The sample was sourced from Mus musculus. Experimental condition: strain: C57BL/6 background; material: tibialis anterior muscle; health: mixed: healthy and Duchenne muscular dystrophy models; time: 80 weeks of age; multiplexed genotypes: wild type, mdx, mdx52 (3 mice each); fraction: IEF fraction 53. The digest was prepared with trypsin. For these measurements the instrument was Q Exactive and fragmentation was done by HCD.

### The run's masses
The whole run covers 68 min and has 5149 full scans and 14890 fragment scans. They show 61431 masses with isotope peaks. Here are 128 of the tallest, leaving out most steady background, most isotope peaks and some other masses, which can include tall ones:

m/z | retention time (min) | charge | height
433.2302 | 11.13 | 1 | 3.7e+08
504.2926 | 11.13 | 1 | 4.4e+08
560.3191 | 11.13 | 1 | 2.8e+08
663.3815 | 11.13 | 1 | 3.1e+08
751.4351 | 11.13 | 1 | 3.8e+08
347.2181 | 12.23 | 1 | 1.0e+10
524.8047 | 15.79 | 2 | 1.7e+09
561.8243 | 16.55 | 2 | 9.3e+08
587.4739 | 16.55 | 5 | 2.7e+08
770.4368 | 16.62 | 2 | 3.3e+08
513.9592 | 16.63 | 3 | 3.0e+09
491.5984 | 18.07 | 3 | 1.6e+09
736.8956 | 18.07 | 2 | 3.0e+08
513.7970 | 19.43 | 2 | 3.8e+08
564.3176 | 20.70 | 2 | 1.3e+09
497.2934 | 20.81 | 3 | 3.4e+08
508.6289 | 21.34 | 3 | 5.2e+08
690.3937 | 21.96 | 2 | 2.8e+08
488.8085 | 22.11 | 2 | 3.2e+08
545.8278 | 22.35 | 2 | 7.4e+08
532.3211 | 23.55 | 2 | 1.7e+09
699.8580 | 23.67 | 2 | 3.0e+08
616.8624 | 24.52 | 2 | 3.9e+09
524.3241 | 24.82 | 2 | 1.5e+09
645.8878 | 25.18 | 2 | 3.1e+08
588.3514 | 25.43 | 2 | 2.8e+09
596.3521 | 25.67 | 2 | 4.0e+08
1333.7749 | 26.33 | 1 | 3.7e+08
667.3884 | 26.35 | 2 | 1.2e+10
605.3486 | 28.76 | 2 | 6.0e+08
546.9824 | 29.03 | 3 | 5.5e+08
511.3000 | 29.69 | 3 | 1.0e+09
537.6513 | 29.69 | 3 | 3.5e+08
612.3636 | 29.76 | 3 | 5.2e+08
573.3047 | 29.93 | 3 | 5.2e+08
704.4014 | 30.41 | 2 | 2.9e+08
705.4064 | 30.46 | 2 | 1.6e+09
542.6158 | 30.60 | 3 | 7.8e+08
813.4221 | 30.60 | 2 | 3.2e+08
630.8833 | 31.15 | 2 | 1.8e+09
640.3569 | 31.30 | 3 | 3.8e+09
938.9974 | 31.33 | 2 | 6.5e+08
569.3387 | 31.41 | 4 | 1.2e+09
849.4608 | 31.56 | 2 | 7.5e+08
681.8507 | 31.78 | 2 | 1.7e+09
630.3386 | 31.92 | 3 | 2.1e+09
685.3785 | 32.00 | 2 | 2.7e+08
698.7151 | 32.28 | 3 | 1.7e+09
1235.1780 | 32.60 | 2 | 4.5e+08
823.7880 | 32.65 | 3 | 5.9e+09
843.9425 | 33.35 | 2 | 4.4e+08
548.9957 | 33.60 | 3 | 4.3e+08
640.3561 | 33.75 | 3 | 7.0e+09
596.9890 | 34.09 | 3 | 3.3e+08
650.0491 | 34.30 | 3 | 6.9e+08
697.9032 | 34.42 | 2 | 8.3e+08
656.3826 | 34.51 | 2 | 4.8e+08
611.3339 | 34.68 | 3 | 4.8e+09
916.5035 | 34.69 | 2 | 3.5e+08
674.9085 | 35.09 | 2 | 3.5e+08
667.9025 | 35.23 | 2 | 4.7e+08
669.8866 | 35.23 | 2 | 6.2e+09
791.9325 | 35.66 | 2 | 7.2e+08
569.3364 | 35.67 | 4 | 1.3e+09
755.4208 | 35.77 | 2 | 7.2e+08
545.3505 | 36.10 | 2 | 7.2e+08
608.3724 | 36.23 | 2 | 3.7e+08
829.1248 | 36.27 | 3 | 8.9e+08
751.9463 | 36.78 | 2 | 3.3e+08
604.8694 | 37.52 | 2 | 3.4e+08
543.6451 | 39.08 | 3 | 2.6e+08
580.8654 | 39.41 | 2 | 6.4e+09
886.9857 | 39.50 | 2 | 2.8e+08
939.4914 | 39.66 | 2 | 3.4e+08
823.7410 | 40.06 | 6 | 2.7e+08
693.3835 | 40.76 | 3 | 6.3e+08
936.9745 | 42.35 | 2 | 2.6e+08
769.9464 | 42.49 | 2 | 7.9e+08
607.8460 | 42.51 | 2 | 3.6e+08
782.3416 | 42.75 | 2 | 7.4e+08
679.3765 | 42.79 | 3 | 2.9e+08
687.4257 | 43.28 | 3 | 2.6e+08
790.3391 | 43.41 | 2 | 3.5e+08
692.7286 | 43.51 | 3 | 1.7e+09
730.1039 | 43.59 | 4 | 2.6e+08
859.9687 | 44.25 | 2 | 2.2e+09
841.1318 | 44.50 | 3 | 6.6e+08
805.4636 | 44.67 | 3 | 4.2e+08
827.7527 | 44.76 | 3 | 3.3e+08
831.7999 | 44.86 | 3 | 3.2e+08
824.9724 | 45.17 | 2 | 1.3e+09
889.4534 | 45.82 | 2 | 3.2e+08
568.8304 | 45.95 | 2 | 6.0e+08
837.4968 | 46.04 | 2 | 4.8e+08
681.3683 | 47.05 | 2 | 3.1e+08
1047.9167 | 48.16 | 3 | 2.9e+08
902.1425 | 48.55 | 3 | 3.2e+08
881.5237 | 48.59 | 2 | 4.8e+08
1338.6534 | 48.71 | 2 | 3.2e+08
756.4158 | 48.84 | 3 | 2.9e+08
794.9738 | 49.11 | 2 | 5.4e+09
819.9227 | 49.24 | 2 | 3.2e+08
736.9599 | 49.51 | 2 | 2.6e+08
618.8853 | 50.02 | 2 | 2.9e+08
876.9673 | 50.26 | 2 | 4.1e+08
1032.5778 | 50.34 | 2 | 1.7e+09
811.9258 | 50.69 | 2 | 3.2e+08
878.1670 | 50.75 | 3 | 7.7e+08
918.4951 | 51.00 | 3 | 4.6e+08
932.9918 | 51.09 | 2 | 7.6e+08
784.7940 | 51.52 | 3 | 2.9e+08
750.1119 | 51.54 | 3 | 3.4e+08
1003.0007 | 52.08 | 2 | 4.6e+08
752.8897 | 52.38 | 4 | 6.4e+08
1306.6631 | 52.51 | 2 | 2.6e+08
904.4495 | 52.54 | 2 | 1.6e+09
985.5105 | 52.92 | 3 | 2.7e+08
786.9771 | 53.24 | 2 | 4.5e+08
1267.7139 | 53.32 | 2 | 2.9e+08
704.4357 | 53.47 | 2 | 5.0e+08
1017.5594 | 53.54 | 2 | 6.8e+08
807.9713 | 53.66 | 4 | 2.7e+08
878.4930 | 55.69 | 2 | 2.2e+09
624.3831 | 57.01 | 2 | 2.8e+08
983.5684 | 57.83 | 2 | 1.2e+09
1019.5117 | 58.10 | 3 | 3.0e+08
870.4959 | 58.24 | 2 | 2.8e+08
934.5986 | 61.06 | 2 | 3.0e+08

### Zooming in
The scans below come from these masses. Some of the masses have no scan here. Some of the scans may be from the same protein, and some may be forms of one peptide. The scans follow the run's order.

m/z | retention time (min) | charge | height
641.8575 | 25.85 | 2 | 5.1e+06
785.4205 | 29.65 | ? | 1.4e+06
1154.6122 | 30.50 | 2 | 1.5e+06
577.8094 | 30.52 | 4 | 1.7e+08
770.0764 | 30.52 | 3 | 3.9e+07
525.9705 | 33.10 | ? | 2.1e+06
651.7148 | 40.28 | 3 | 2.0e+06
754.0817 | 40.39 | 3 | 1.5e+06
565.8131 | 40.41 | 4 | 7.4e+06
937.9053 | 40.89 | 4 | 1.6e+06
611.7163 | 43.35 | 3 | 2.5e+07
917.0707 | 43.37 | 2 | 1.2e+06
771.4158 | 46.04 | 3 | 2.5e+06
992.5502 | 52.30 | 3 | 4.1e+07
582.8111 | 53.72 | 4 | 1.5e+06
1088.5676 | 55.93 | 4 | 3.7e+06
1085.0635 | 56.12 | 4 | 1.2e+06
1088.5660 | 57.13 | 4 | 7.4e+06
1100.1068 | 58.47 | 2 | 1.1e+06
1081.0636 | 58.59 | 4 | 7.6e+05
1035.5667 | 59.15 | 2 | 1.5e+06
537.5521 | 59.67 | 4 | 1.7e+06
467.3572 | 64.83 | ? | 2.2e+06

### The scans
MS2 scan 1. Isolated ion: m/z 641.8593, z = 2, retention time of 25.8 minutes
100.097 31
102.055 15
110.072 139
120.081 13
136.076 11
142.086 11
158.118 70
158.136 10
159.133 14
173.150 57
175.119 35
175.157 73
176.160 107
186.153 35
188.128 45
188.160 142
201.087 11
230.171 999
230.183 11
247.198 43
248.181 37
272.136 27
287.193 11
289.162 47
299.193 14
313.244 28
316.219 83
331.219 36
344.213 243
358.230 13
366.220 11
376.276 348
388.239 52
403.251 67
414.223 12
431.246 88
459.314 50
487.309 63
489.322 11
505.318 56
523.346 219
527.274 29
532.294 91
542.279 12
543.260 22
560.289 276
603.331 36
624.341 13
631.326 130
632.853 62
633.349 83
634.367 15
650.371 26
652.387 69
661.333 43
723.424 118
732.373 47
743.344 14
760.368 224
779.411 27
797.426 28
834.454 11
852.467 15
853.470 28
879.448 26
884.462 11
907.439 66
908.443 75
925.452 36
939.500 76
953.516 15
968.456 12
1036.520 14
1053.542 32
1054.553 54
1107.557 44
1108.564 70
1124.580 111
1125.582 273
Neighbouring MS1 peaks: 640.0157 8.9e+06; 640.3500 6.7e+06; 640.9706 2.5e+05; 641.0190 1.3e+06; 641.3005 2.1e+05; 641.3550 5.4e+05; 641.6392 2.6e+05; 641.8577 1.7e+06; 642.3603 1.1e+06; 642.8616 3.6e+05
Matches:
* [TMT6plex]-NSEAEFK[TMT6plex] (prob. 0.99)
Assignments: 230.171 cleaved tag | 376.276 y(1) | 560.289 b(3) | 344.213 b(1) | 760.368 b(5) | 523.346 y(2) | 631.326 b(4) | 723.424 y(4) | 532.294 a(3) | 431.246 b(2) | 633.349 p-NH3^2 | 316.219 a(1) | 939.500 y(6) | 908.443 b(6) iso1 | 652.387 y(3) | 403.251 a(2) | 907.439 b(6) | 632.853 p-H2O^2 | 732.373 a(5) | 603.331 a(4) | 879.448 a(6) | 543.260 b(3)-NH3 | 102.055 E immonium | 852.467 y(5) | 743.344 b(5)-NH3 | 120.081 F immonium | 414.223 b(2)-NH3 | 542.279 b(3)-H2O | 834.454 y(5)-H2O | 201.087 EA internal

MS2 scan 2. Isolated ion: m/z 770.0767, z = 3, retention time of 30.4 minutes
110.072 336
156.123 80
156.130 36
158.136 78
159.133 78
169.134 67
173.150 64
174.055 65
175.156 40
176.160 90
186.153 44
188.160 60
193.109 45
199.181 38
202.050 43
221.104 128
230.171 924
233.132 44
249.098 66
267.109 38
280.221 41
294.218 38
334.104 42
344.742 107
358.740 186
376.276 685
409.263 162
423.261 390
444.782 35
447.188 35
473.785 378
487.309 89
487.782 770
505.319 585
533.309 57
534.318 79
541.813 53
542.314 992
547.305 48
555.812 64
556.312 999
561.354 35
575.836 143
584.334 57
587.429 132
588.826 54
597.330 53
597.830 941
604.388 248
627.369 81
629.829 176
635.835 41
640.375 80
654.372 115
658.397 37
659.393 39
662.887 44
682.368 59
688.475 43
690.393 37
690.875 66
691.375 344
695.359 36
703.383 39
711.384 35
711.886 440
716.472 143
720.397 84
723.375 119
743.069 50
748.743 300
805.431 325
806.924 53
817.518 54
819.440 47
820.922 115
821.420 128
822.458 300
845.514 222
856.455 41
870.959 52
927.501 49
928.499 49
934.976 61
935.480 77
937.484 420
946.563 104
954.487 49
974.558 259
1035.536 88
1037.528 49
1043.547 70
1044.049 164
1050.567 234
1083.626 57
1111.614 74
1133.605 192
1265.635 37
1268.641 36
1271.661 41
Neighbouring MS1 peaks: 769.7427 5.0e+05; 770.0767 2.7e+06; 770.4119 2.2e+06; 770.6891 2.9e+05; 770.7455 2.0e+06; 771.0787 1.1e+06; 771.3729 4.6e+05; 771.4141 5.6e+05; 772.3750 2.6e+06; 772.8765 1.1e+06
Matches:
* [TMT6plex]-K[TMT6plex]EEEHM[Oxidation]IDW[Dioxidation]VEK[TMT6plex] (prob. 0.90)
Assignments: 556.312 b(5)^2 | 230.171 cleaved tag | 487.782 b(4)^2 | 376.276 y(1) | 505.319 y(2) | 937.484 y(5) | 423.261 b(3)^2 | 110.072 H immonium | 805.431 y(4)-NH3 | 748.743 p-CH4SO^3 | 822.458 y(4) | 974.558 b(4) | 604.388 y(3) | 1050.567 y(6) | 845.514 b(3) | 1133.605 y(7)-CH4SO | 358.740 b(2)^2 | 629.829 b(6)^2 | 716.472 b(2) | 587.429 b(1) | 946.563 a(4) | 487.309 y(2)-H2O | 1111.614 b(5) | 249.098 EH-H2O internal | 1083.626 a(5) | 817.518 a(3) | 547.305 b(5)-H2O^2 | 688.475 a(2) | 334.104 DW[Dioxidation] internal | 294.218 b(1)^2 | 267.109 EH internal | 447.188 IDW[Dioxidation] internal

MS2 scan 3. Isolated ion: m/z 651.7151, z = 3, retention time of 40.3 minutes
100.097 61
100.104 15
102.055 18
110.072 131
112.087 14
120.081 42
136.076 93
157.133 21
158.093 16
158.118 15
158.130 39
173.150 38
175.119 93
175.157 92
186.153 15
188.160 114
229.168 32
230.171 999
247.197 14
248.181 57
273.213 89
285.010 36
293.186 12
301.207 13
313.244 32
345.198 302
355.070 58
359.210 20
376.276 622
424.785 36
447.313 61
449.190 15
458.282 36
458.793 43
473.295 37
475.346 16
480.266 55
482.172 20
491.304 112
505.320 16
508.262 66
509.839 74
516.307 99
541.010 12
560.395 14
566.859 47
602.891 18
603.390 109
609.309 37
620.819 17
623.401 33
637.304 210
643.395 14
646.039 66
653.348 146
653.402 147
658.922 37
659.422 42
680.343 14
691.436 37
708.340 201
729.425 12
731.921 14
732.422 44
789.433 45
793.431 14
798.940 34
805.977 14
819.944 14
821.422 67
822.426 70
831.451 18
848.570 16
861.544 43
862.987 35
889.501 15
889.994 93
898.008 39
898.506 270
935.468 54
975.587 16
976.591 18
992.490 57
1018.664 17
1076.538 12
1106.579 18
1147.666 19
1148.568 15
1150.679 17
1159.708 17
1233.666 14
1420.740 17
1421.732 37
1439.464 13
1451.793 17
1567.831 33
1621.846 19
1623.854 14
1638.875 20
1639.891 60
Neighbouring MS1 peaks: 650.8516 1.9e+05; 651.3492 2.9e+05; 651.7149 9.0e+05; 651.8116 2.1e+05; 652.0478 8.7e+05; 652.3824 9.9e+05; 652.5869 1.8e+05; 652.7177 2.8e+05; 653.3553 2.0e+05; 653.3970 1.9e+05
Matches:
* [TMT6plex]-DYEALNGLK[TMT6plex]DK[TMT6plex] (prob. 0.99)
Assignments: 230.171 cleaved tag | 376.276 y(1) | 345.198 b(1) | 637.304 b(3) | 708.340 b(4) | 491.304 y(2) | 136.076 Y immonium | 509.839 y(5)^2 | 822.426 b(5) iso1 | 821.422 b(5) | 508.262 b(2) | 646.039 p-NH3^3 | 992.490 b(7) | 480.266 a(2) | 935.468 b(6) | 566.859 y(6)^2 | 789.433 b(10)^2 | 659.422 y(8)^2 iso1 | 473.295 y(2)-H2O | 658.922 y(8)^2 | 609.309 a(3) | 424.785 y(3)^2 | 623.401 y(7)^2 | 102.055 E immonium | 1018.664 y(5) | 643.395 GLK[TMT6plex]D internal | 731.921 b(9)^2 | 793.431 a(5) | 680.343 a(4)

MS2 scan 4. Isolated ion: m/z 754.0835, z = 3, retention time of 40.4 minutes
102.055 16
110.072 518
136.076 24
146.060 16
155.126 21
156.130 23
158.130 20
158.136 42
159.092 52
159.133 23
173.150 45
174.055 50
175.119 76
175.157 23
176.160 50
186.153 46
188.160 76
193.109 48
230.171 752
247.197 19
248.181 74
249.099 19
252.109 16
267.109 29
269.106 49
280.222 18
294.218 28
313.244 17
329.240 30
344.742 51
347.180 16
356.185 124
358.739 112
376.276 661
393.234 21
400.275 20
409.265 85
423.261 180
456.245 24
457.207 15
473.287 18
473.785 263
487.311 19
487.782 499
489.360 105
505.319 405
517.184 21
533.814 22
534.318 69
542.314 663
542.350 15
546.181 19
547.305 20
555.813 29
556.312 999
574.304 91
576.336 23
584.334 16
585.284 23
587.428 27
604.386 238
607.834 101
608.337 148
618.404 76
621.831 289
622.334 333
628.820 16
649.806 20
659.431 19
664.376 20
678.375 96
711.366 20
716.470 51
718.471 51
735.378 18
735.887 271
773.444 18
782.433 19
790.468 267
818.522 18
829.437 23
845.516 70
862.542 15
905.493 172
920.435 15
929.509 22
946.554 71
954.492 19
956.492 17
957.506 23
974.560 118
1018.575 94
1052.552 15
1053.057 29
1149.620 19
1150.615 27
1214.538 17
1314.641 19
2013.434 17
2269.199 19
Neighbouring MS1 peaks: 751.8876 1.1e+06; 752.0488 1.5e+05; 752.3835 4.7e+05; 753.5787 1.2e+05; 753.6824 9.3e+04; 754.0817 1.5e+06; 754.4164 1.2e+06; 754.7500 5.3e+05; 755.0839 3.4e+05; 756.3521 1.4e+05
Against scan 2, this peptide measures about 47.98 Da lighter. Recurring here: that scan's b(3), b(3)^2, b(4), b(4)^2, b(5)^2, y(1), y(2) and y(3).
Matches:
* [TMT6plex]-K[TMT6plex]EEEHMIDWVEK[TMT6plex] (prob. 0.99)
Assignments: 556.312 b(5)^2 | 230.171 cleaved tag | 376.276 y(1) | 110.072 H immonium | 487.782 b(4)^2 | 505.319 y(2) | 622.334 b(6)^2 iso1 | 621.831 b(6)^2 | 735.887 b(8)^2 | 790.468 y(4) | 604.386 y(3) | 423.261 b(3)^2 | 905.493 y(5) | 974.560 b(4) | 358.739 b(2)^2 | 678.375 b(7)^2 | 1018.575 y(6) | 845.516 b(3) | 159.092 W immonium | 716.470 b(2) | 269.106 HM internal | 267.109 EH internal | 294.218 b(1)^2 | 587.428 b(1) | 1150.615 y(7) iso1 | 547.305 b(5)-H2O^2 | 1149.620 y(7) | 487.311 y(2)-H2O | 249.099 EH-H2O internal | 773.444 y(4)-NH3 | 102.055 E immonium

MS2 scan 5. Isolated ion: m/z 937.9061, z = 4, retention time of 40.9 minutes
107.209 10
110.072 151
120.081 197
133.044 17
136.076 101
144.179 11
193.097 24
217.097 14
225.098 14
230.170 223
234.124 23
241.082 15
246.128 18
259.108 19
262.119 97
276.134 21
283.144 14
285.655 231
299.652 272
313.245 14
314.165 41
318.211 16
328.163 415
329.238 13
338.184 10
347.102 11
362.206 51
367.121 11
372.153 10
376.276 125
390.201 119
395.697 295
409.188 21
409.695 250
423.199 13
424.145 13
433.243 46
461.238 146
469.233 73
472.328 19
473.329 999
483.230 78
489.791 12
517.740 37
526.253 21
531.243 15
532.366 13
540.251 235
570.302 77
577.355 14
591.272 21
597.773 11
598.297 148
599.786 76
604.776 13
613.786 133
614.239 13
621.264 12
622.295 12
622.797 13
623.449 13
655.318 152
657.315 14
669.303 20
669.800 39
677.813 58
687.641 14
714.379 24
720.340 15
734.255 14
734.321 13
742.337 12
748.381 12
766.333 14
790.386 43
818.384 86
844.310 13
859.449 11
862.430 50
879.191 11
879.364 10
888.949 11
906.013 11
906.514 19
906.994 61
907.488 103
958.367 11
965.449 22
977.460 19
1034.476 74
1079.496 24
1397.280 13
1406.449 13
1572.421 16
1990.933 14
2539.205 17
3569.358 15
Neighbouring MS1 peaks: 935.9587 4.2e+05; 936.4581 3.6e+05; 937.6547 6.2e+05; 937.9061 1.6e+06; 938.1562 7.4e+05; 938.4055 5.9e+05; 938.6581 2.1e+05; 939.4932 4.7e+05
Matches:
* [TMT6plex]-C[Carbamidomethyl]AHGYFNFQEGGC[Carbamidomethyl]IAC[Carbamidomethyl]DC[Carbamidomethyl]SHLGN[Deamidated]NC[Carbamidomethyl]DPK[TMT6plex] with an M+1 precursor (prob. 0.90)
Assignments: 473.329 y(2) | 328.163 b(4)^2 | 299.652 b(3)^2 | 409.695 b(5)^2 | 540.251 b(7)^2 | 230.170 cleaved tag | 120.081 F immonium | 655.318 b(4) | 110.072 H immonium | 598.297 b(3) | 461.238 b(2) | 613.786 b(8)^2 | 376.276 y(1) | 390.201 b(1) | 136.076 Y immonium | 262.119 FN internal | 818.384 b(5) | 483.230 b(6)^2 | 570.302 a(3) | 1034.476 y(7) | 677.813 b(9)^2 | 362.206 a(1) | 862.430 y(5) | 433.243 a(2) | 790.386 a(5) | 669.800 b(9)-NH3^2 iso1 | 517.740 y(7)^2 | 1079.496 b(7) | 234.124 FN-CO internal | 965.449 b(6) | 276.134 FQ internal | 409.188 FNF internal | 669.303 b(9)-NH3^2 | 977.460 y(6) | 133.044 C(cam) immonium | 531.243 b(7)-H2O^2 | 225.098 SH internal | 604.776 b(8)-H2O^2 | 423.199 HLGN[Deamidated] internal | 742.337 b(10)^2 | 748.381 y(4) | 347.102 AC[Carbamidomethyl]D internal | 338.184 SHL internal | 372.153 QEGG internal | 879.364 b(13)^2

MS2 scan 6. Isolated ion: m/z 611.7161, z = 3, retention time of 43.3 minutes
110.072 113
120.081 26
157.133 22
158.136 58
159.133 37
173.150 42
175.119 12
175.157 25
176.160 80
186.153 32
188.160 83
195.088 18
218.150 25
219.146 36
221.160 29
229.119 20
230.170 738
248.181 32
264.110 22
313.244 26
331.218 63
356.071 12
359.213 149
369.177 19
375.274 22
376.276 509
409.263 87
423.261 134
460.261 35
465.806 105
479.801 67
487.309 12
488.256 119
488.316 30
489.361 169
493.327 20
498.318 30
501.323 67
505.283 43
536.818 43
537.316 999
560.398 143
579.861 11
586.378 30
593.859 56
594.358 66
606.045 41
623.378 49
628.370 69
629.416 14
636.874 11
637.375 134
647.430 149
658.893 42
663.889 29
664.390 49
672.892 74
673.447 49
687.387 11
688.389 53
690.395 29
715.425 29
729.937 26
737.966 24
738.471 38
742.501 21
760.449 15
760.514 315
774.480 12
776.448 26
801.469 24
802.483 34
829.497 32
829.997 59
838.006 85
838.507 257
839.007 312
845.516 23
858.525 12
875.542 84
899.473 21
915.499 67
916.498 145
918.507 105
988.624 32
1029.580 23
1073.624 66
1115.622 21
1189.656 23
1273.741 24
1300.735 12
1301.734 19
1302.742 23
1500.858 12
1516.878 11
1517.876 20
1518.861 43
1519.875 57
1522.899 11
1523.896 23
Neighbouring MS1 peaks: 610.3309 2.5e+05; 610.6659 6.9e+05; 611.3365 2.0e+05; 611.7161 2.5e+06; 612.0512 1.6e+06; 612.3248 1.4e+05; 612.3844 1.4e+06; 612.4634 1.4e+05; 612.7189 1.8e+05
Matches:
* [TMT6plex]-EEK[TMT6plex]IDLSAIK[TMT6plex] (prob. 0.99)
Assignments: 537.316 b(5)^2 | 230.170 cleaved tag | 376.276 y(1) | 760.514 y(5) | 489.361 y(2) | 647.430 y(4) | 359.213 b(1) | 560.398 y(3) | 423.261 b(3)^2 | 637.375 b(7)^2 | 488.256 b(2) | 875.542 y(6) | 672.892 b(8)^2 | 628.370 b(7)-H2O^2 | 479.801 b(4)^2 | 594.358 b(6)^2 iso1 | 1073.624 b(5) | 331.218 a(1) | 593.859 b(6)^2 | 673.447 y(8)^2 | 606.045 p-NH3^3 | 738.471 y(9)^2 iso1 | 460.261 a(2) | 988.624 y(7) | 586.378 K[TMT6plex]ID internal | 715.425 EK[TMT6plex]ID internal | 663.889 b(8)-H2O^2 | 1273.741 b(7) | 737.966 y(9)^2 | 845.516 b(3) | 742.501 y(5)-H2O | 229.119 ID internal | 629.416 y(4)-H2O | 487.309 EK[TMT6plex] internal

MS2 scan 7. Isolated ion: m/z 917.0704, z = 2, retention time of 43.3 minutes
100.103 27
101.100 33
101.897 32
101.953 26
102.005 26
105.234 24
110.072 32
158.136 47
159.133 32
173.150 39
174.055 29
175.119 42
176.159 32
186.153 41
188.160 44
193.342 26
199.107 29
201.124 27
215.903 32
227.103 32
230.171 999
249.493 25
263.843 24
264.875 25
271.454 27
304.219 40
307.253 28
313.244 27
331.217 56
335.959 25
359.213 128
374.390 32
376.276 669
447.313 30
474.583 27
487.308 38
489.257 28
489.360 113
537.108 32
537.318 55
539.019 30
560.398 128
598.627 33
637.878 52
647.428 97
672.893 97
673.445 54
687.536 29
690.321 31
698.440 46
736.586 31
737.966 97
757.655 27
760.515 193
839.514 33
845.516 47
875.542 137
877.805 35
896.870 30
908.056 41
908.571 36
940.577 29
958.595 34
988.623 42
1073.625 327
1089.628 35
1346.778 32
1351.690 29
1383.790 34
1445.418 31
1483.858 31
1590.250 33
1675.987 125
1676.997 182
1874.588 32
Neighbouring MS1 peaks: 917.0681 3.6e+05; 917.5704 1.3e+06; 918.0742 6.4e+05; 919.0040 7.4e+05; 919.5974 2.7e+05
The same neutral mass as scan 6, at another charge and at about the same time. Recurring here: scan 6's y(2), y(3), y(4), y(5), y(6), y(7), y(8)^2 and y(9)^2.
Matches:
* [TMT6plex]-EEK[TMT6plex]IDLSAIK[TMT6plex] (prob. 0.99)
Assignments: 230.171 cleaved tag | 376.276 y(1) | 1073.625 b(5) | 760.515 y(5) | 875.542 y(6) | 359.213 b(1) | 560.398 y(3) | 489.360 y(2) | 647.428 y(4) | 672.893 b(8)^2 | 737.966 y(9)^2 | 331.217 a(1) | 537.318 b(5)^2 | 673.445 y(8)^2 | 845.516 b(3) | 988.623 y(7) | 908.056 p-H2O^2 | 487.308 EK[TMT6plex] internal | 958.595 b(4) | 201.124 LS internal

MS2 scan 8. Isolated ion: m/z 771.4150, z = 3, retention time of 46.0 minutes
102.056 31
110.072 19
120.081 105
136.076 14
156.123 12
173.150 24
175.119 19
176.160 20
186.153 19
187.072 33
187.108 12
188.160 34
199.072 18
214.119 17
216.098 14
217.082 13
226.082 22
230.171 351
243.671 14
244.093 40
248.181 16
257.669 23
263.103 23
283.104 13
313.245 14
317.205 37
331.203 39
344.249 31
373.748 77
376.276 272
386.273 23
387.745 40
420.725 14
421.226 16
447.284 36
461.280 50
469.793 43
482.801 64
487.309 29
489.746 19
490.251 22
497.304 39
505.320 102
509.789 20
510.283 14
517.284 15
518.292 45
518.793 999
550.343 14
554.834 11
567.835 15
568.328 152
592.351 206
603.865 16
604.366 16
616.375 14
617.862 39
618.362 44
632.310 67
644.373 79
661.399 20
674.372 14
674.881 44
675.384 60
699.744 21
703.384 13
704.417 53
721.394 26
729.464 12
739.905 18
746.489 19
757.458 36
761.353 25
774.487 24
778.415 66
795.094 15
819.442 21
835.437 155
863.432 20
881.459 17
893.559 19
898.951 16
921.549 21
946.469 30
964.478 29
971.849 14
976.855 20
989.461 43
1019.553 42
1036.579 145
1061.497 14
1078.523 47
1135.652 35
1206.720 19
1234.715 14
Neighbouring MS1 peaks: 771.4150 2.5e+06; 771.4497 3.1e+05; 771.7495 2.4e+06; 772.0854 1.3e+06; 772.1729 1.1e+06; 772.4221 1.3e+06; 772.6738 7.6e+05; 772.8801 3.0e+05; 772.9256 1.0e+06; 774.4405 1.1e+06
Matches:
* [TMT6plex]-RQFIFDVVNEGGESEK[TMT6plex] (prob. 0.99)
Assignments: 518.793 b(6)^2 | 230.171 cleaved tag | 376.276 y(1) | 592.351 y(3) | 835.437 y(6) | 568.328 b(7)^2 | 1036.579 b(6) | 120.081 F immonium | 505.320 y(2) | 644.373 b(3)-NH3 | 778.415 y(5) | 675.384 b(9)^2 iso1 | 461.280 b(5)^2 | 1078.523 y(8) | 618.362 b(8)^2 iso1 | 674.881 b(9)^2 | 1019.553 b(6)-NH3 | 387.745 b(4)^2 | 244.093 NE internal | 617.862 b(8)^2 | 497.304 b(2)-NH3 | 331.203 b(3)^2 | 757.458 b(4)-NH3 | 1135.652 b(7) | 187.072 EG internal | 102.056 E immonium | 946.469 y(7)-H2O | 964.478 y(7) | 487.309 y(2)-H2O | 721.394 y(4) | 774.487 b(4) | 263.103 FD internal | 257.669 b(2)^2 | 386.273 b(1) | 226.082 NE-H2O internal | 921.549 b(5) | 509.789 b(6)-H2O^2 | 661.399 b(3) | 746.489 a(4) | 893.559 a(5) | 1206.720 a(8) | 199.072 ES-H2O internal | 214.119 VN internal | 1061.497 y(8)-NH3 | 510.283 b(6)-NH3^2 | 216.098 NE-CO internal | 1234.715 b(8) | 217.082 ES internal | 703.384 y(4)-H2O

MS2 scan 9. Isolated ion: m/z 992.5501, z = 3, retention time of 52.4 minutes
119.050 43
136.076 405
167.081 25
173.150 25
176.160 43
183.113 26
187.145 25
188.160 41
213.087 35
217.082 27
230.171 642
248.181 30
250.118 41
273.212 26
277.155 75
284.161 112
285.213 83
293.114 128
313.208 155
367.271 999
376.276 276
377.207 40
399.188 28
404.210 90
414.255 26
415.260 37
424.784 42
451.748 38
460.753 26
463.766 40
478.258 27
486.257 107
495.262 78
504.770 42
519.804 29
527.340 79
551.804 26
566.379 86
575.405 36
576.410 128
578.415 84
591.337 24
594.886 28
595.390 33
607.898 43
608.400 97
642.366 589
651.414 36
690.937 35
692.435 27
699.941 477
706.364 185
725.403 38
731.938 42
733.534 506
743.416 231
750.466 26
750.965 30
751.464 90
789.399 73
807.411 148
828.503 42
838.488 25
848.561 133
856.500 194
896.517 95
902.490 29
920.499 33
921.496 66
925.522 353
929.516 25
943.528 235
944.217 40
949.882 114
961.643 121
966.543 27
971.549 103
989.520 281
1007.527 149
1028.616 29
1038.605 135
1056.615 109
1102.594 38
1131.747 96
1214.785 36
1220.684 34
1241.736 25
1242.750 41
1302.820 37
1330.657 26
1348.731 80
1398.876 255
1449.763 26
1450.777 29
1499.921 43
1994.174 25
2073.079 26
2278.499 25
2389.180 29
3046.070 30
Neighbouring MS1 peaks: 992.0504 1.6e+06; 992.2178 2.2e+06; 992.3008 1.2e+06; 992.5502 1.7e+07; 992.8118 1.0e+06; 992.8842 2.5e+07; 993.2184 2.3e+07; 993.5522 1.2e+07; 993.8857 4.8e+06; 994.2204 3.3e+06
Matches:
* [TMT6plex]-M[Oxidation]TLDTLSIYETPSM[Oxidation]GLLDK[TMT6plex]K[TMT6plex] (prob. 0.99)
Assignments: 367.271 y(2)^2 | 230.171 cleaved tag | 642.366 b(4)-CH4SO | 733.534 y(2) | 699.941 y(9)-CH4SO^2 | 136.076 Y immonium | 989.520 b(7)-H2O | 376.276 y(1) | 1398.876 y(9)-CH4SO | 943.528 b(7)-CH4SO | 743.416 b(5)-CH4SO | 856.500 b(6)-CH4SO | 706.364 b(4) | 1007.527 b(7) | 807.411 b(5) | 848.561 y(3) | 961.643 y(4) | 1056.615 b(8)-CH4SO | 1131.747 y(6) | 566.379 y(6)^2 | 527.340 b(3)-CH4SO | 789.399 b(5)-H2O | 1499.921 y(10)-CH4SO | 731.938 y(9)^2 | 424.784 y(3)^2 | 377.207 b(1) | 1102.594 b(8)-H2O | 1214.785 y(7)-CH4SO | 920.499 b(6) | 902.490 b(6)-H2O | 1450.777 b(11)-CH4SO iso1 | 478.258 b(2) | 414.255 b(2)-CH4SO | 1449.763 b(11)-CH4SO | 591.337 b(3)

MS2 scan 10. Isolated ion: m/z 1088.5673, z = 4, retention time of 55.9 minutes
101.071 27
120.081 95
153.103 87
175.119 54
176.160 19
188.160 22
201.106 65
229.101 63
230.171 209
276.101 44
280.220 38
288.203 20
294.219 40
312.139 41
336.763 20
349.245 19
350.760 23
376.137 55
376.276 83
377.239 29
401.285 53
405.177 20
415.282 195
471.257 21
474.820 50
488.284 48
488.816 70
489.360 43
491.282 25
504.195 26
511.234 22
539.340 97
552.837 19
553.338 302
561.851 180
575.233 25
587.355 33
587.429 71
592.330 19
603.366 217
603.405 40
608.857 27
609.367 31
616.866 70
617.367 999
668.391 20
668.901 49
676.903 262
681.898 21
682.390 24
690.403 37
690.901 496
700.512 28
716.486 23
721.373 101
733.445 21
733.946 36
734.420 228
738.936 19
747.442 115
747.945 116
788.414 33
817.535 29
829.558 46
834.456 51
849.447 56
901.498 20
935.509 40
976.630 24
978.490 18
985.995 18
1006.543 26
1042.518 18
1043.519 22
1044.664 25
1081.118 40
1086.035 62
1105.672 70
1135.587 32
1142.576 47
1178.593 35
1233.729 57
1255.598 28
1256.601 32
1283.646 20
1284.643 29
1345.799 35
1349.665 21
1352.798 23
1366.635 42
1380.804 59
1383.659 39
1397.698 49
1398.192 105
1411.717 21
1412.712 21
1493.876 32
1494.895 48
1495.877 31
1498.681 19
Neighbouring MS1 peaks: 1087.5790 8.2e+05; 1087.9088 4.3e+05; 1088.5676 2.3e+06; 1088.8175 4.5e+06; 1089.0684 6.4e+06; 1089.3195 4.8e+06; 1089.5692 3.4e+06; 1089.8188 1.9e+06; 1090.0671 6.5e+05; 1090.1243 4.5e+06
Matches:
* [TMT6plex]-K[TMT6plex]IEFEQFLPM[Oxidation]MQAISNNK[TMT6plex]DQGGYEDFVE[Methyl]GLR (prob. 0.50)
* [TMT6plex]-K[TMT6plex]IEFEQFLPMM[Oxidation]QAISNNK[TMT6plex]DQGGYEDFVE[Methyl]GLR (prob. 0.35)
Assignments (top candidate): 617.367 b(6)^2 | 690.901 b(7)^2 | 553.338 b(5)^2 | 734.420 y(6) | 230.171 cleaved tag | 415.282 b(3)^2 | 747.945 b(8)^2 iso1 | 747.442 b(8)^2 | 120.081 F immonium | 587.429 b(1) | 1105.672 b(5) | 488.816 b(4)^2 | 1086.035 y(17)^2 | 1380.804 b(7) | 1233.729 b(6) | 849.447 y(7) | 376.137 PM[Oxidation]M internal | 175.119 y(1) | 488.284 y(4) | 1142.576 y(18)^2 | 829.558 b(3) | 1366.635 y(12)-NH3 | 294.219 b(1)^2 | 1383.659 y(12) | 587.355 y(5) | 1493.876 b(8) | 1256.601 y(11) iso1 | 700.512 b(2) | 1255.598 y(11) | 608.857 b(6)-NH3^2 | 101.071 Q immonium | 504.195 PM[Oxidation]MQ internal | 575.233 PM[Oxidation]MQA internal | 976.630 b(4) | 682.390 b(7)-NH3^2 | 350.760 b(2)^2 | 1352.798 a(7) | 681.898 b(7)-H2O^2 | 471.257 y(4)-NH3 | 405.177 FEQ internal | 288.203 y(2) | 738.936 b(8)-NH3^2 | 1498.681 y(13) | 978.490 y(8) | 1042.518 y(16)^2

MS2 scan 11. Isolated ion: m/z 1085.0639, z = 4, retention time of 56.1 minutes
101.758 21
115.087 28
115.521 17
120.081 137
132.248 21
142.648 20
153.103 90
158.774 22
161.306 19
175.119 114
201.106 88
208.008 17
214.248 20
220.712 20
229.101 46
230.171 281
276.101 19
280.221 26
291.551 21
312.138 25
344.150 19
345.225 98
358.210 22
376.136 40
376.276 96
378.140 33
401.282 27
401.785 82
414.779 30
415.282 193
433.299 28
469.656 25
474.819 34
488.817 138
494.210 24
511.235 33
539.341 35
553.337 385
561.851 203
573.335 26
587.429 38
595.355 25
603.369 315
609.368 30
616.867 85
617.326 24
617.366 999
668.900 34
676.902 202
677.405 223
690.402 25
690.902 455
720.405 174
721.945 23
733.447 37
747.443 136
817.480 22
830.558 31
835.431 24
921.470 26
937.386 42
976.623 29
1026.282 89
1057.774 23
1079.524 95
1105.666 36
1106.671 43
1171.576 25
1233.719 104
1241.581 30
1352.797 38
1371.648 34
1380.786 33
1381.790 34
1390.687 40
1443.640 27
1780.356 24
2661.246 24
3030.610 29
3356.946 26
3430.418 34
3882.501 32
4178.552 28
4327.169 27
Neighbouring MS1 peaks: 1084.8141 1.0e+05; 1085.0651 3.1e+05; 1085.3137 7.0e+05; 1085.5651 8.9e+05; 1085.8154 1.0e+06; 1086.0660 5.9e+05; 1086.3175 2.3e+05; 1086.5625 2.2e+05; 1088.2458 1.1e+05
Matches:
* [TMT6plex]-K[TMT6plex]IEFEQFLPM[Oxidation]MQAISNNK[TMT6plex]DQGGYEDFVEGLR (prob. 0.50)
* [TMT6plex]-K[TMT6plex]IEFEQFLPMM[Oxidation]QAISNNK[TMT6plex]DQGGYEDFVEGLR (prob. 0.40)
Assignments (top candidate): 617.366 b(6)^2 | 690.902 b(7)^2 | 553.337 b(5)^2 | 230.171 cleaved tag | 415.282 b(3)^2 | 720.405 y(6) | 488.817 b(4)^2 | 120.081 F immonium | 747.443 b(8)^2 | 175.119 y(1) | 1233.719 b(6) | 345.225 y(3) | 1106.671 b(5) iso1 | 376.136 PM[Oxidation]M internal | 587.429 b(1) | 1352.797 a(7) | 1105.666 b(5) | 1381.790 b(7) iso1 | 1380.786 b(7) | 1241.581 y(11) | 976.623 b(4) | 573.335 y(5) | 921.470 y(14)^2 | 835.431 y(7) | 358.210 FLP internal

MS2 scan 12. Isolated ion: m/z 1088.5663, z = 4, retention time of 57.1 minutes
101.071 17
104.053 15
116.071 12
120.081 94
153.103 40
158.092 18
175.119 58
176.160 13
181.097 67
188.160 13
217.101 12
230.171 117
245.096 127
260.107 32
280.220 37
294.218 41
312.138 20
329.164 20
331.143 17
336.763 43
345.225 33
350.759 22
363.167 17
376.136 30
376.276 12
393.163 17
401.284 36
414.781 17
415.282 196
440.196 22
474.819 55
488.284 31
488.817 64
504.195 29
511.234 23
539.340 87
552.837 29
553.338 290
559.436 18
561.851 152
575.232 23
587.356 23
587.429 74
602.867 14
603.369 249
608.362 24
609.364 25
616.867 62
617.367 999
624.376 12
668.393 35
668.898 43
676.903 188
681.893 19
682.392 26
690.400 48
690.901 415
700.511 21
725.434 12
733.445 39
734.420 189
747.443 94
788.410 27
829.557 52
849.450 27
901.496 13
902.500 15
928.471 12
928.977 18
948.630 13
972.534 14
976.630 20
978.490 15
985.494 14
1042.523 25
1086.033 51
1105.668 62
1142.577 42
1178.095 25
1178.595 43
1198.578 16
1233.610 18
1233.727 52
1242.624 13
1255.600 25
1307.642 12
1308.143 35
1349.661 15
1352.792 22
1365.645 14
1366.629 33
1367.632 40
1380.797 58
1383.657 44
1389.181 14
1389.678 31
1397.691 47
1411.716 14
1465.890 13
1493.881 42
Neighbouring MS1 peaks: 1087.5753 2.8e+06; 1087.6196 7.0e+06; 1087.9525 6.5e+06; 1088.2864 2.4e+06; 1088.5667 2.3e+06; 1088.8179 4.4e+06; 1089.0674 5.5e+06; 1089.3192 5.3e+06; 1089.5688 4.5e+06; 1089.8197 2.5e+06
Matches:
* [TMT6plex]-K[TMT6plex]IEFEQFLPM[Oxidation]MQAISNNK[TMT6plex]DQGGYEDFVE[Methyl]GLR (prob. 0.70)
* [TMT6plex]-K[TMT6plex]IEFEQFLPMM[Oxidation]QAISNNK[TMT6plex]DQGGYEDFVE[Methyl]GLR (prob. 0.10)
* [TMT6plex]-K[TMT6plex]IEFEQFLP[Oxidation]MMQAISNNK[TMT6plex]DQGGYEDFVE[Methyl]GLR (prob. 0.05)
Assignments (top candidate): 617.367 b(6)^2 | 690.901 b(7)^2 | 553.338 b(5)^2 | 415.282 b(3)^2 | 734.420 y(6) | 245.096 PM[Oxidation] internal | 230.171 cleaved tag | 747.443 b(8)^2 | 120.081 F immonium | 587.429 b(1) | 488.817 b(4)^2 | 1105.668 b(5) | 175.119 y(1) | 1380.797 b(7) | 829.557 b(3) | 1233.727 b(6) | 1086.033 y(17)^2 | 1383.657 y(12) | 1178.595 y(19)^2 iso1 | 1142.577 y(18)^2 | 1493.881 b(8) | 294.218 b(1)^2 | 1367.632 y(12)-NH3 iso1 | 1308.143 y(21)^2 iso1 | 345.225 y(3) | 1366.629 y(12)-NH3 | 260.107 MQ internal | 488.284 y(4) | 376.136 PM[Oxidation]M internal | 504.195 PM[Oxidation]MQ internal | 849.450 y(7) | 682.392 b(7)-NH3^2 | 1255.600 y(11) | 1178.095 y(19)^2 | 1042.523 y(16)^2 | 608.362 b(6)-H2O^2 | 575.232 PM[Oxidation]MQA internal | 587.356 y(5) | 350.759 b(2)^2 | 1352.792 a(7) | 700.511 b(2) | 976.630 b(4) | 681.893 b(7)-H2O^2 | 1233.610 y(20)-NH3^2 | 928.977 y(14)^2 iso1 | 559.436 a(1) | 158.092 y(1)-NH3 | 331.143 MQA internal | 101.071 Q immonium | 1198.578 y(10) | 104.053 M immonium | 978.490 y(8) | 1365.645 y(12)-H2O | 985.494 y(15)^2 | 948.630 a(4) | 1465.890 a(8) | 928.471 y(14)^2 | 1307.642 y(21)^2 | 217.101 PM[Oxidation]-CO internal

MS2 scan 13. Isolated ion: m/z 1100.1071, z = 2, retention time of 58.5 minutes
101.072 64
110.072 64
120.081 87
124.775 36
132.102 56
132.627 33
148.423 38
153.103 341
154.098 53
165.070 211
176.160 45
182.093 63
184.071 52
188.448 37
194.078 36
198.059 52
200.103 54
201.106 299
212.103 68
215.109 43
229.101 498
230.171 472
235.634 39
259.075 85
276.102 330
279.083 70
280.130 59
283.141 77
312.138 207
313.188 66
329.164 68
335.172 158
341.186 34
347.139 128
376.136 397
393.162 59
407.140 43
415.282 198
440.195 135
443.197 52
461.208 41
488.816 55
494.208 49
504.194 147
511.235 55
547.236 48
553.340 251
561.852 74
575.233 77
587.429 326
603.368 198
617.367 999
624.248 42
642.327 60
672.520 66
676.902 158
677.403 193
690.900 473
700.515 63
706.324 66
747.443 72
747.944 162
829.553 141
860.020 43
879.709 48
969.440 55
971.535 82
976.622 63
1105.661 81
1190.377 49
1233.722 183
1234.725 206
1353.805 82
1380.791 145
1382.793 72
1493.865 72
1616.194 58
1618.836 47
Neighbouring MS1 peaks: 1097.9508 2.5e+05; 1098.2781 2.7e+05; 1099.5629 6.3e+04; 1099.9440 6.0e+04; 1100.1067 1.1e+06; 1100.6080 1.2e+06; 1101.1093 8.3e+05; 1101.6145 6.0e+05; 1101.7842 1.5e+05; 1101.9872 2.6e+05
Matches:
* [TMT6plex]-K[TMT6plex]IEFEQFLPMM[Oxidation]QAI (prob. 0.80)
* [TMT6plex]-K[TMT6plex]IEFEQFLPM[Oxidation]MQAI (prob. 0.15)
Assignments (top candidate): 690.900 b(7)^2 | 230.171 cleaved tag | 587.429 b(1) | 1234.725 b(6) iso1 | 1233.722 b(6) | 1380.791 b(7) | 829.553 b(3) | 120.081 F immonium | 1105.661 b(5) | 1493.865 b(8) | 747.443 b(8)^2 | 706.324 y(6) | 672.520 a(2) | 313.188 y(3)-H2O | 101.072 Q immonium | 700.515 b(2) | 976.622 b(4) | 642.327 y(6)-CH4SO | 132.102 y(1) | 461.208 y(4)-NH3

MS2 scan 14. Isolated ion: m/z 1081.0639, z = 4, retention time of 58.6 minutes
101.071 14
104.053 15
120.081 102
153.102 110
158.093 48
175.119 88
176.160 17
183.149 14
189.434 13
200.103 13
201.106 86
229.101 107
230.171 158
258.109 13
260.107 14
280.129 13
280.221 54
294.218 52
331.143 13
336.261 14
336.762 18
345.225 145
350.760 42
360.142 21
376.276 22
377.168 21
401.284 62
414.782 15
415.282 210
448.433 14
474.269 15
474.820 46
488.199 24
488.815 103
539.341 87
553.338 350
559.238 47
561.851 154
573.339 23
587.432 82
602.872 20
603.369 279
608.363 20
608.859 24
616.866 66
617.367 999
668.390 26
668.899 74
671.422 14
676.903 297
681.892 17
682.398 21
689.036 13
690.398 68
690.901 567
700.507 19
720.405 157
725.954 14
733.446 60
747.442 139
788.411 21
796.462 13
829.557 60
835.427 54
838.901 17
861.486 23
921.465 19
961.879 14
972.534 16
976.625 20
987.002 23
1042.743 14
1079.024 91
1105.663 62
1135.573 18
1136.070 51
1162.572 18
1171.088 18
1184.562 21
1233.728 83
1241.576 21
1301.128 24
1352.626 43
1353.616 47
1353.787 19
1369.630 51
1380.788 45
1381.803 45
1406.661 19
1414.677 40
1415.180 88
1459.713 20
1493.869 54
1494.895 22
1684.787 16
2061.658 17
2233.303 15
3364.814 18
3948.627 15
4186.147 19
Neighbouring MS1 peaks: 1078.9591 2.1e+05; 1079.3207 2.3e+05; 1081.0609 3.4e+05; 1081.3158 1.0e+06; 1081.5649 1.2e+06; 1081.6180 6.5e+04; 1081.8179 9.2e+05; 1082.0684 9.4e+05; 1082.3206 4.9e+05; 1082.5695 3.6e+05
Matches:
* [TMT6plex]-K[TMT6plex]IEFEQFLPMMQAISNNK[TMT6plex]DQGGYEDFVEGLR (prob. 0.99)
Assignments: 617.367 b(6)^2 | 690.901 b(7)^2 | 553.338 b(5)^2 | 415.282 b(3)^2 | 230.171 cleaved tag | 720.405 y(6) | 345.225 y(3) | 747.442 b(8)^2 | 229.101 PM internal | 488.815 b(4)^2 | 120.081 F immonium | 1079.024 y(17)^2 | 1415.180 y(23)^2 iso1 | 175.119 y(1) | 201.106 PM-CO internal | 1233.728 b(6) | 587.432 b(1) | 1105.663 b(5) | 829.557 b(3) | 835.427 y(7) | 1493.869 b(8) | 294.218 b(1)^2 | 1369.630 y(12) | 158.093 y(1)-NH3 | 559.238 PMMQA internal | 1381.803 b(7) iso1 | 1380.788 b(7) | 1352.626 y(12)-NH3 | 350.760 b(2)^2 | 1414.677 y(23)^2 | 608.859 b(6)-NH3^2 | 488.199 PMMQ internal | 573.339 y(5) | 861.486 b(10)^2 | 1241.576 y(11) | 682.398 b(7)-H2O^2 iso1 | 360.142 PMM internal | 1184.562 y(10) | 608.363 b(6)-H2O^2 | 976.625 b(4) | 921.465 y(14)^2 | 700.507 b(2) | 1135.573 y(18)^2 | 1171.088 y(19)^2 | 1162.572 y(19)-NH3^2 | 681.892 b(7)-H2O^2 | 104.053 M immonium | 474.269 y(4) | 101.071 Q immonium | 260.107 MQ internal | 258.109 EQ internal | 200.103 QA internal | 331.143 MQA internal

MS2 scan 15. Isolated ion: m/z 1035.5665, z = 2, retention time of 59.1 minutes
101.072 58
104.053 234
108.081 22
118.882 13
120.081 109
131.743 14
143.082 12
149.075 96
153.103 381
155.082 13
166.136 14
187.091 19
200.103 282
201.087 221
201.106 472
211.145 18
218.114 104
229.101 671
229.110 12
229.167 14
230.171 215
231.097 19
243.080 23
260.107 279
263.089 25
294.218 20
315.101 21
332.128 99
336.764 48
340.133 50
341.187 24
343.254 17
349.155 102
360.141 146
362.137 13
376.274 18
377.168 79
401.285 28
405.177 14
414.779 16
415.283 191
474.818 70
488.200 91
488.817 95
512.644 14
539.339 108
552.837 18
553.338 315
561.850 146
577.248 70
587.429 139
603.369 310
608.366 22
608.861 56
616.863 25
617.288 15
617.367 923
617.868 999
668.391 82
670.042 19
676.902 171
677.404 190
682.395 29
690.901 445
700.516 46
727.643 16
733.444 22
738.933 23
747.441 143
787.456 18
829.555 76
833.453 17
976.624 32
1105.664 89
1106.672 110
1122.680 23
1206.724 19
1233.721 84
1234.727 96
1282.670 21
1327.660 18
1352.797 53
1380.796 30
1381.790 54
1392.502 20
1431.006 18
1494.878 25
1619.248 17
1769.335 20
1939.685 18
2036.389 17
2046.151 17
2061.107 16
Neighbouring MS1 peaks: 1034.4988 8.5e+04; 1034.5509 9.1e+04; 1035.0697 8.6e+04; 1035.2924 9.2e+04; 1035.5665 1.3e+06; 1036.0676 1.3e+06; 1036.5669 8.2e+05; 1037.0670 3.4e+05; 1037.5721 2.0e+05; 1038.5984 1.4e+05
Relative to scan 14, this peptide measures about 2251.11 Da lighter. Recurring here: scan 14's b(3), b(4), b(5), b(6), b(6)^2, b(7), b(7)^2 and b(8)^2.
Matches:
* [TMT6plex]-K[TMT6plex]IEFEQFLPMMQA (prob. 0.99)
Assignments: 617.868 b(6)^2 iso1 | 617.367 b(6)^2 | 690.901 b(7)^2 | 200.103 y(2)-H2O | 104.053 M immonium | 201.087 y(2)-NH3 | 230.171 cleaved tag | 360.141 PMM internal | 747.441 b(8)^2 | 587.429 b(1) | 1106.672 b(5) iso1 | 120.081 F immonium | 218.114 y(2) | 349.155 y(3) | 332.128 y(3)-NH3 | 1234.727 b(6) iso1 | 488.200 PMMQ internal | 1105.664 b(5) | 1233.721 b(6) | 829.555 b(3) | 577.248 y(5) | 101.072 Q immonium | 1352.797 a(7) | 700.516 b(2) | 976.624 b(4) | 1380.796 b(7) | 738.933 b(8)-NH3^2 | 608.366 b(6)-H2O^2 | 787.456 b(9)-NH3^2 | 405.177 FEQ internal

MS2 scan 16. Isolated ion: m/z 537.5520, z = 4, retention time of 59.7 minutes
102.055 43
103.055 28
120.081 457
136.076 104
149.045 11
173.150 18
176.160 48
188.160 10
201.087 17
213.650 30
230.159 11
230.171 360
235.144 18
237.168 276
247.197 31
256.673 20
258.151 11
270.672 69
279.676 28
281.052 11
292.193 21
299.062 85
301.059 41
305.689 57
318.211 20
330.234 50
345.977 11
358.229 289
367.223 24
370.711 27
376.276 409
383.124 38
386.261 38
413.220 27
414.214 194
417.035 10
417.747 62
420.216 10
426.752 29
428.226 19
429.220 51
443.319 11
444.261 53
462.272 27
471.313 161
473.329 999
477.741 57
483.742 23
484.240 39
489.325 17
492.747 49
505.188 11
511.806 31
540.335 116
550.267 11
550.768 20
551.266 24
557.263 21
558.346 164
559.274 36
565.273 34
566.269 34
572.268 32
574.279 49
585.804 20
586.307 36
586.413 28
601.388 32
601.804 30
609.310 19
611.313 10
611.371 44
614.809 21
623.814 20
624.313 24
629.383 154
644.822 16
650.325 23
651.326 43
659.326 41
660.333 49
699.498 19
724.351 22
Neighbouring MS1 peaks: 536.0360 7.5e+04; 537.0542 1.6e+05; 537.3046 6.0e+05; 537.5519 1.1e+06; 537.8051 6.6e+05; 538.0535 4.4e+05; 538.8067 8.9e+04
Matches:
* [TMT6plex]-QLSAFGEYVAEILPK[TMT6plex], carrying an aluminium ion in place of three protons (+23.958 Da) at an undetermined site (prob. 0.90)
Assignments: 473.329 y(2) | 120.081 F immonium | 376.276 y(1) | 230.171 cleaved tag | 358.229 b(1) | 237.168 y(2)^2 | 558.346 b(3) | 471.313 b(2) | 629.383 b(4) | 540.335 b(3)-H2O | 136.076 Y immonium | 417.747 y(5)-H2O^2 | 330.234 a(1) | 611.371 b(4)-H2O | 102.055 E immonium | 601.388 a(4) | 511.806 y(7)^2 | 426.752 y(5)^2 | 586.413 y(3) | 462.272 y(6)^2 | 699.498 y(4) | 443.319 a(2)

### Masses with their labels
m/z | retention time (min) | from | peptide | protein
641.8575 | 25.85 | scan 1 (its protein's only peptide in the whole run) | [TMT6plex]-NSEAEFK[TMT6plex] | Alox15 (rests on one peptide)
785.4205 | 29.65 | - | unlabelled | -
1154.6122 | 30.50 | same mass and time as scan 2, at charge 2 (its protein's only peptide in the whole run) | [TMT6plex]-K[TMT6plex]EEEHM[Oxidation]IDW[Dioxidation]VEK[TMT6plex] | Atp5pb (rests on one peptide)
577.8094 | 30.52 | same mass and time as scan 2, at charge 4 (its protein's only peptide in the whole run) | [TMT6plex]-K[TMT6plex]EEEHM[Oxidation]IDW[Dioxidation]VEK[TMT6plex] | Atp5pb (rests on one peptide)
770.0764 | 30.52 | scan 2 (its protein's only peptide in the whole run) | [TMT6plex]-K[TMT6plex]EEEHM[Oxidation]IDW[Dioxidation]VEK[TMT6plex] | Atp5pb (rests on one peptide)
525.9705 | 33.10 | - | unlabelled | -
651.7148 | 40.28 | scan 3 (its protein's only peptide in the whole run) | [TMT6plex]-DYEALNGLK[TMT6plex]DK[TMT6plex] | Chil3 (rests on one peptide)
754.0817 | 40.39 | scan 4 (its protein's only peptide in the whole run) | [TMT6plex]-K[TMT6plex]EEEHMIDWVEK[TMT6plex] | Atp5pb (rests on one peptide)
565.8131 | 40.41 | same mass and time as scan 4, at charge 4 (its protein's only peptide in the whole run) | [TMT6plex]-K[TMT6plex]EEEHMIDWVEK[TMT6plex] | Atp5pb (rests on one peptide)
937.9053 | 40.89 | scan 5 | [TMT6plex]-C[Carbamidomethyl]AHGYFNFQEGGC[Carbamidomethyl]IAC[Carbamidomethyl]DC[Carbamidomethyl]SHLGN[Deamidated]NC[Carbamidomethyl]DPK[TMT6plex] with an M+1 precursor | Lama2
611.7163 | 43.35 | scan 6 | [TMT6plex]-EEK[TMT6plex]IDLSAIK[TMT6plex] | Myl1
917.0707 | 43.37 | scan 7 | [TMT6plex]-EEK[TMT6plex]IDLSAIK[TMT6plex] | Myl1
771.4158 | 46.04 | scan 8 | [TMT6plex]-RQFIFDVVNEGGESEK[TMT6plex] | Ryr1
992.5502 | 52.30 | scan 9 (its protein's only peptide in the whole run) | [TMT6plex]-M[Oxidation]TLDTLSIYETPSM[Oxidation]GLLDK[TMT6plex]K[TMT6plex] | Eif3b (rests on one peptide)
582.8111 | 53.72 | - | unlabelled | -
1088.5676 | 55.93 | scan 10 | [TMT6plex]-K[TMT6plex]IEFEQFLPM[Oxidation]MQAISNNK[TMT6plex]DQGGYEDFVE[Methyl]GLR (site uncertain) | Myl1
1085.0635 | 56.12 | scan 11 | [TMT6plex]-K[TMT6plex]IEFEQFLPM[Oxidation]MQAISNNK[TMT6plex]DQGGYEDFVEGLR (site uncertain) | Myl1
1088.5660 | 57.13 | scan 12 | [TMT6plex]-K[TMT6plex]IEFEQFLPM[Oxidation]MQAISNNK[TMT6plex]DQGGYEDFVE[Methyl]GLR (site uncertain) | Myl1
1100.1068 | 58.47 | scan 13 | [TMT6plex]-K[TMT6plex]IEFEQFLPMM[Oxidation]QAI (site uncertain) | Myl1
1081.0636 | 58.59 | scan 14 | [TMT6plex]-K[TMT6plex]IEFEQFLPMMQAISNNK[TMT6plex]DQGGYEDFVEGLR | Myl1
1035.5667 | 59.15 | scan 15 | [TMT6plex]-K[TMT6plex]IEFEQFLPMMQA | Myl1
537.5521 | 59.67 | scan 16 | [TMT6plex]-QLSAFGEYVAEILPK[TMT6plex] and an aluminium ion in place of three protons (+23.958 Da), position not fixed by the fragments | Ndufs3
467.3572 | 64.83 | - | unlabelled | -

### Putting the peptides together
- Scans 6, 7, 10, 11, 12, 13, 14 and 15: 4 peptides of Myosin light chain 1/3, skeletal muscle isoform (Myl1, P05977). These scans cover residues 29-38 and 101-131 of its 188 residues.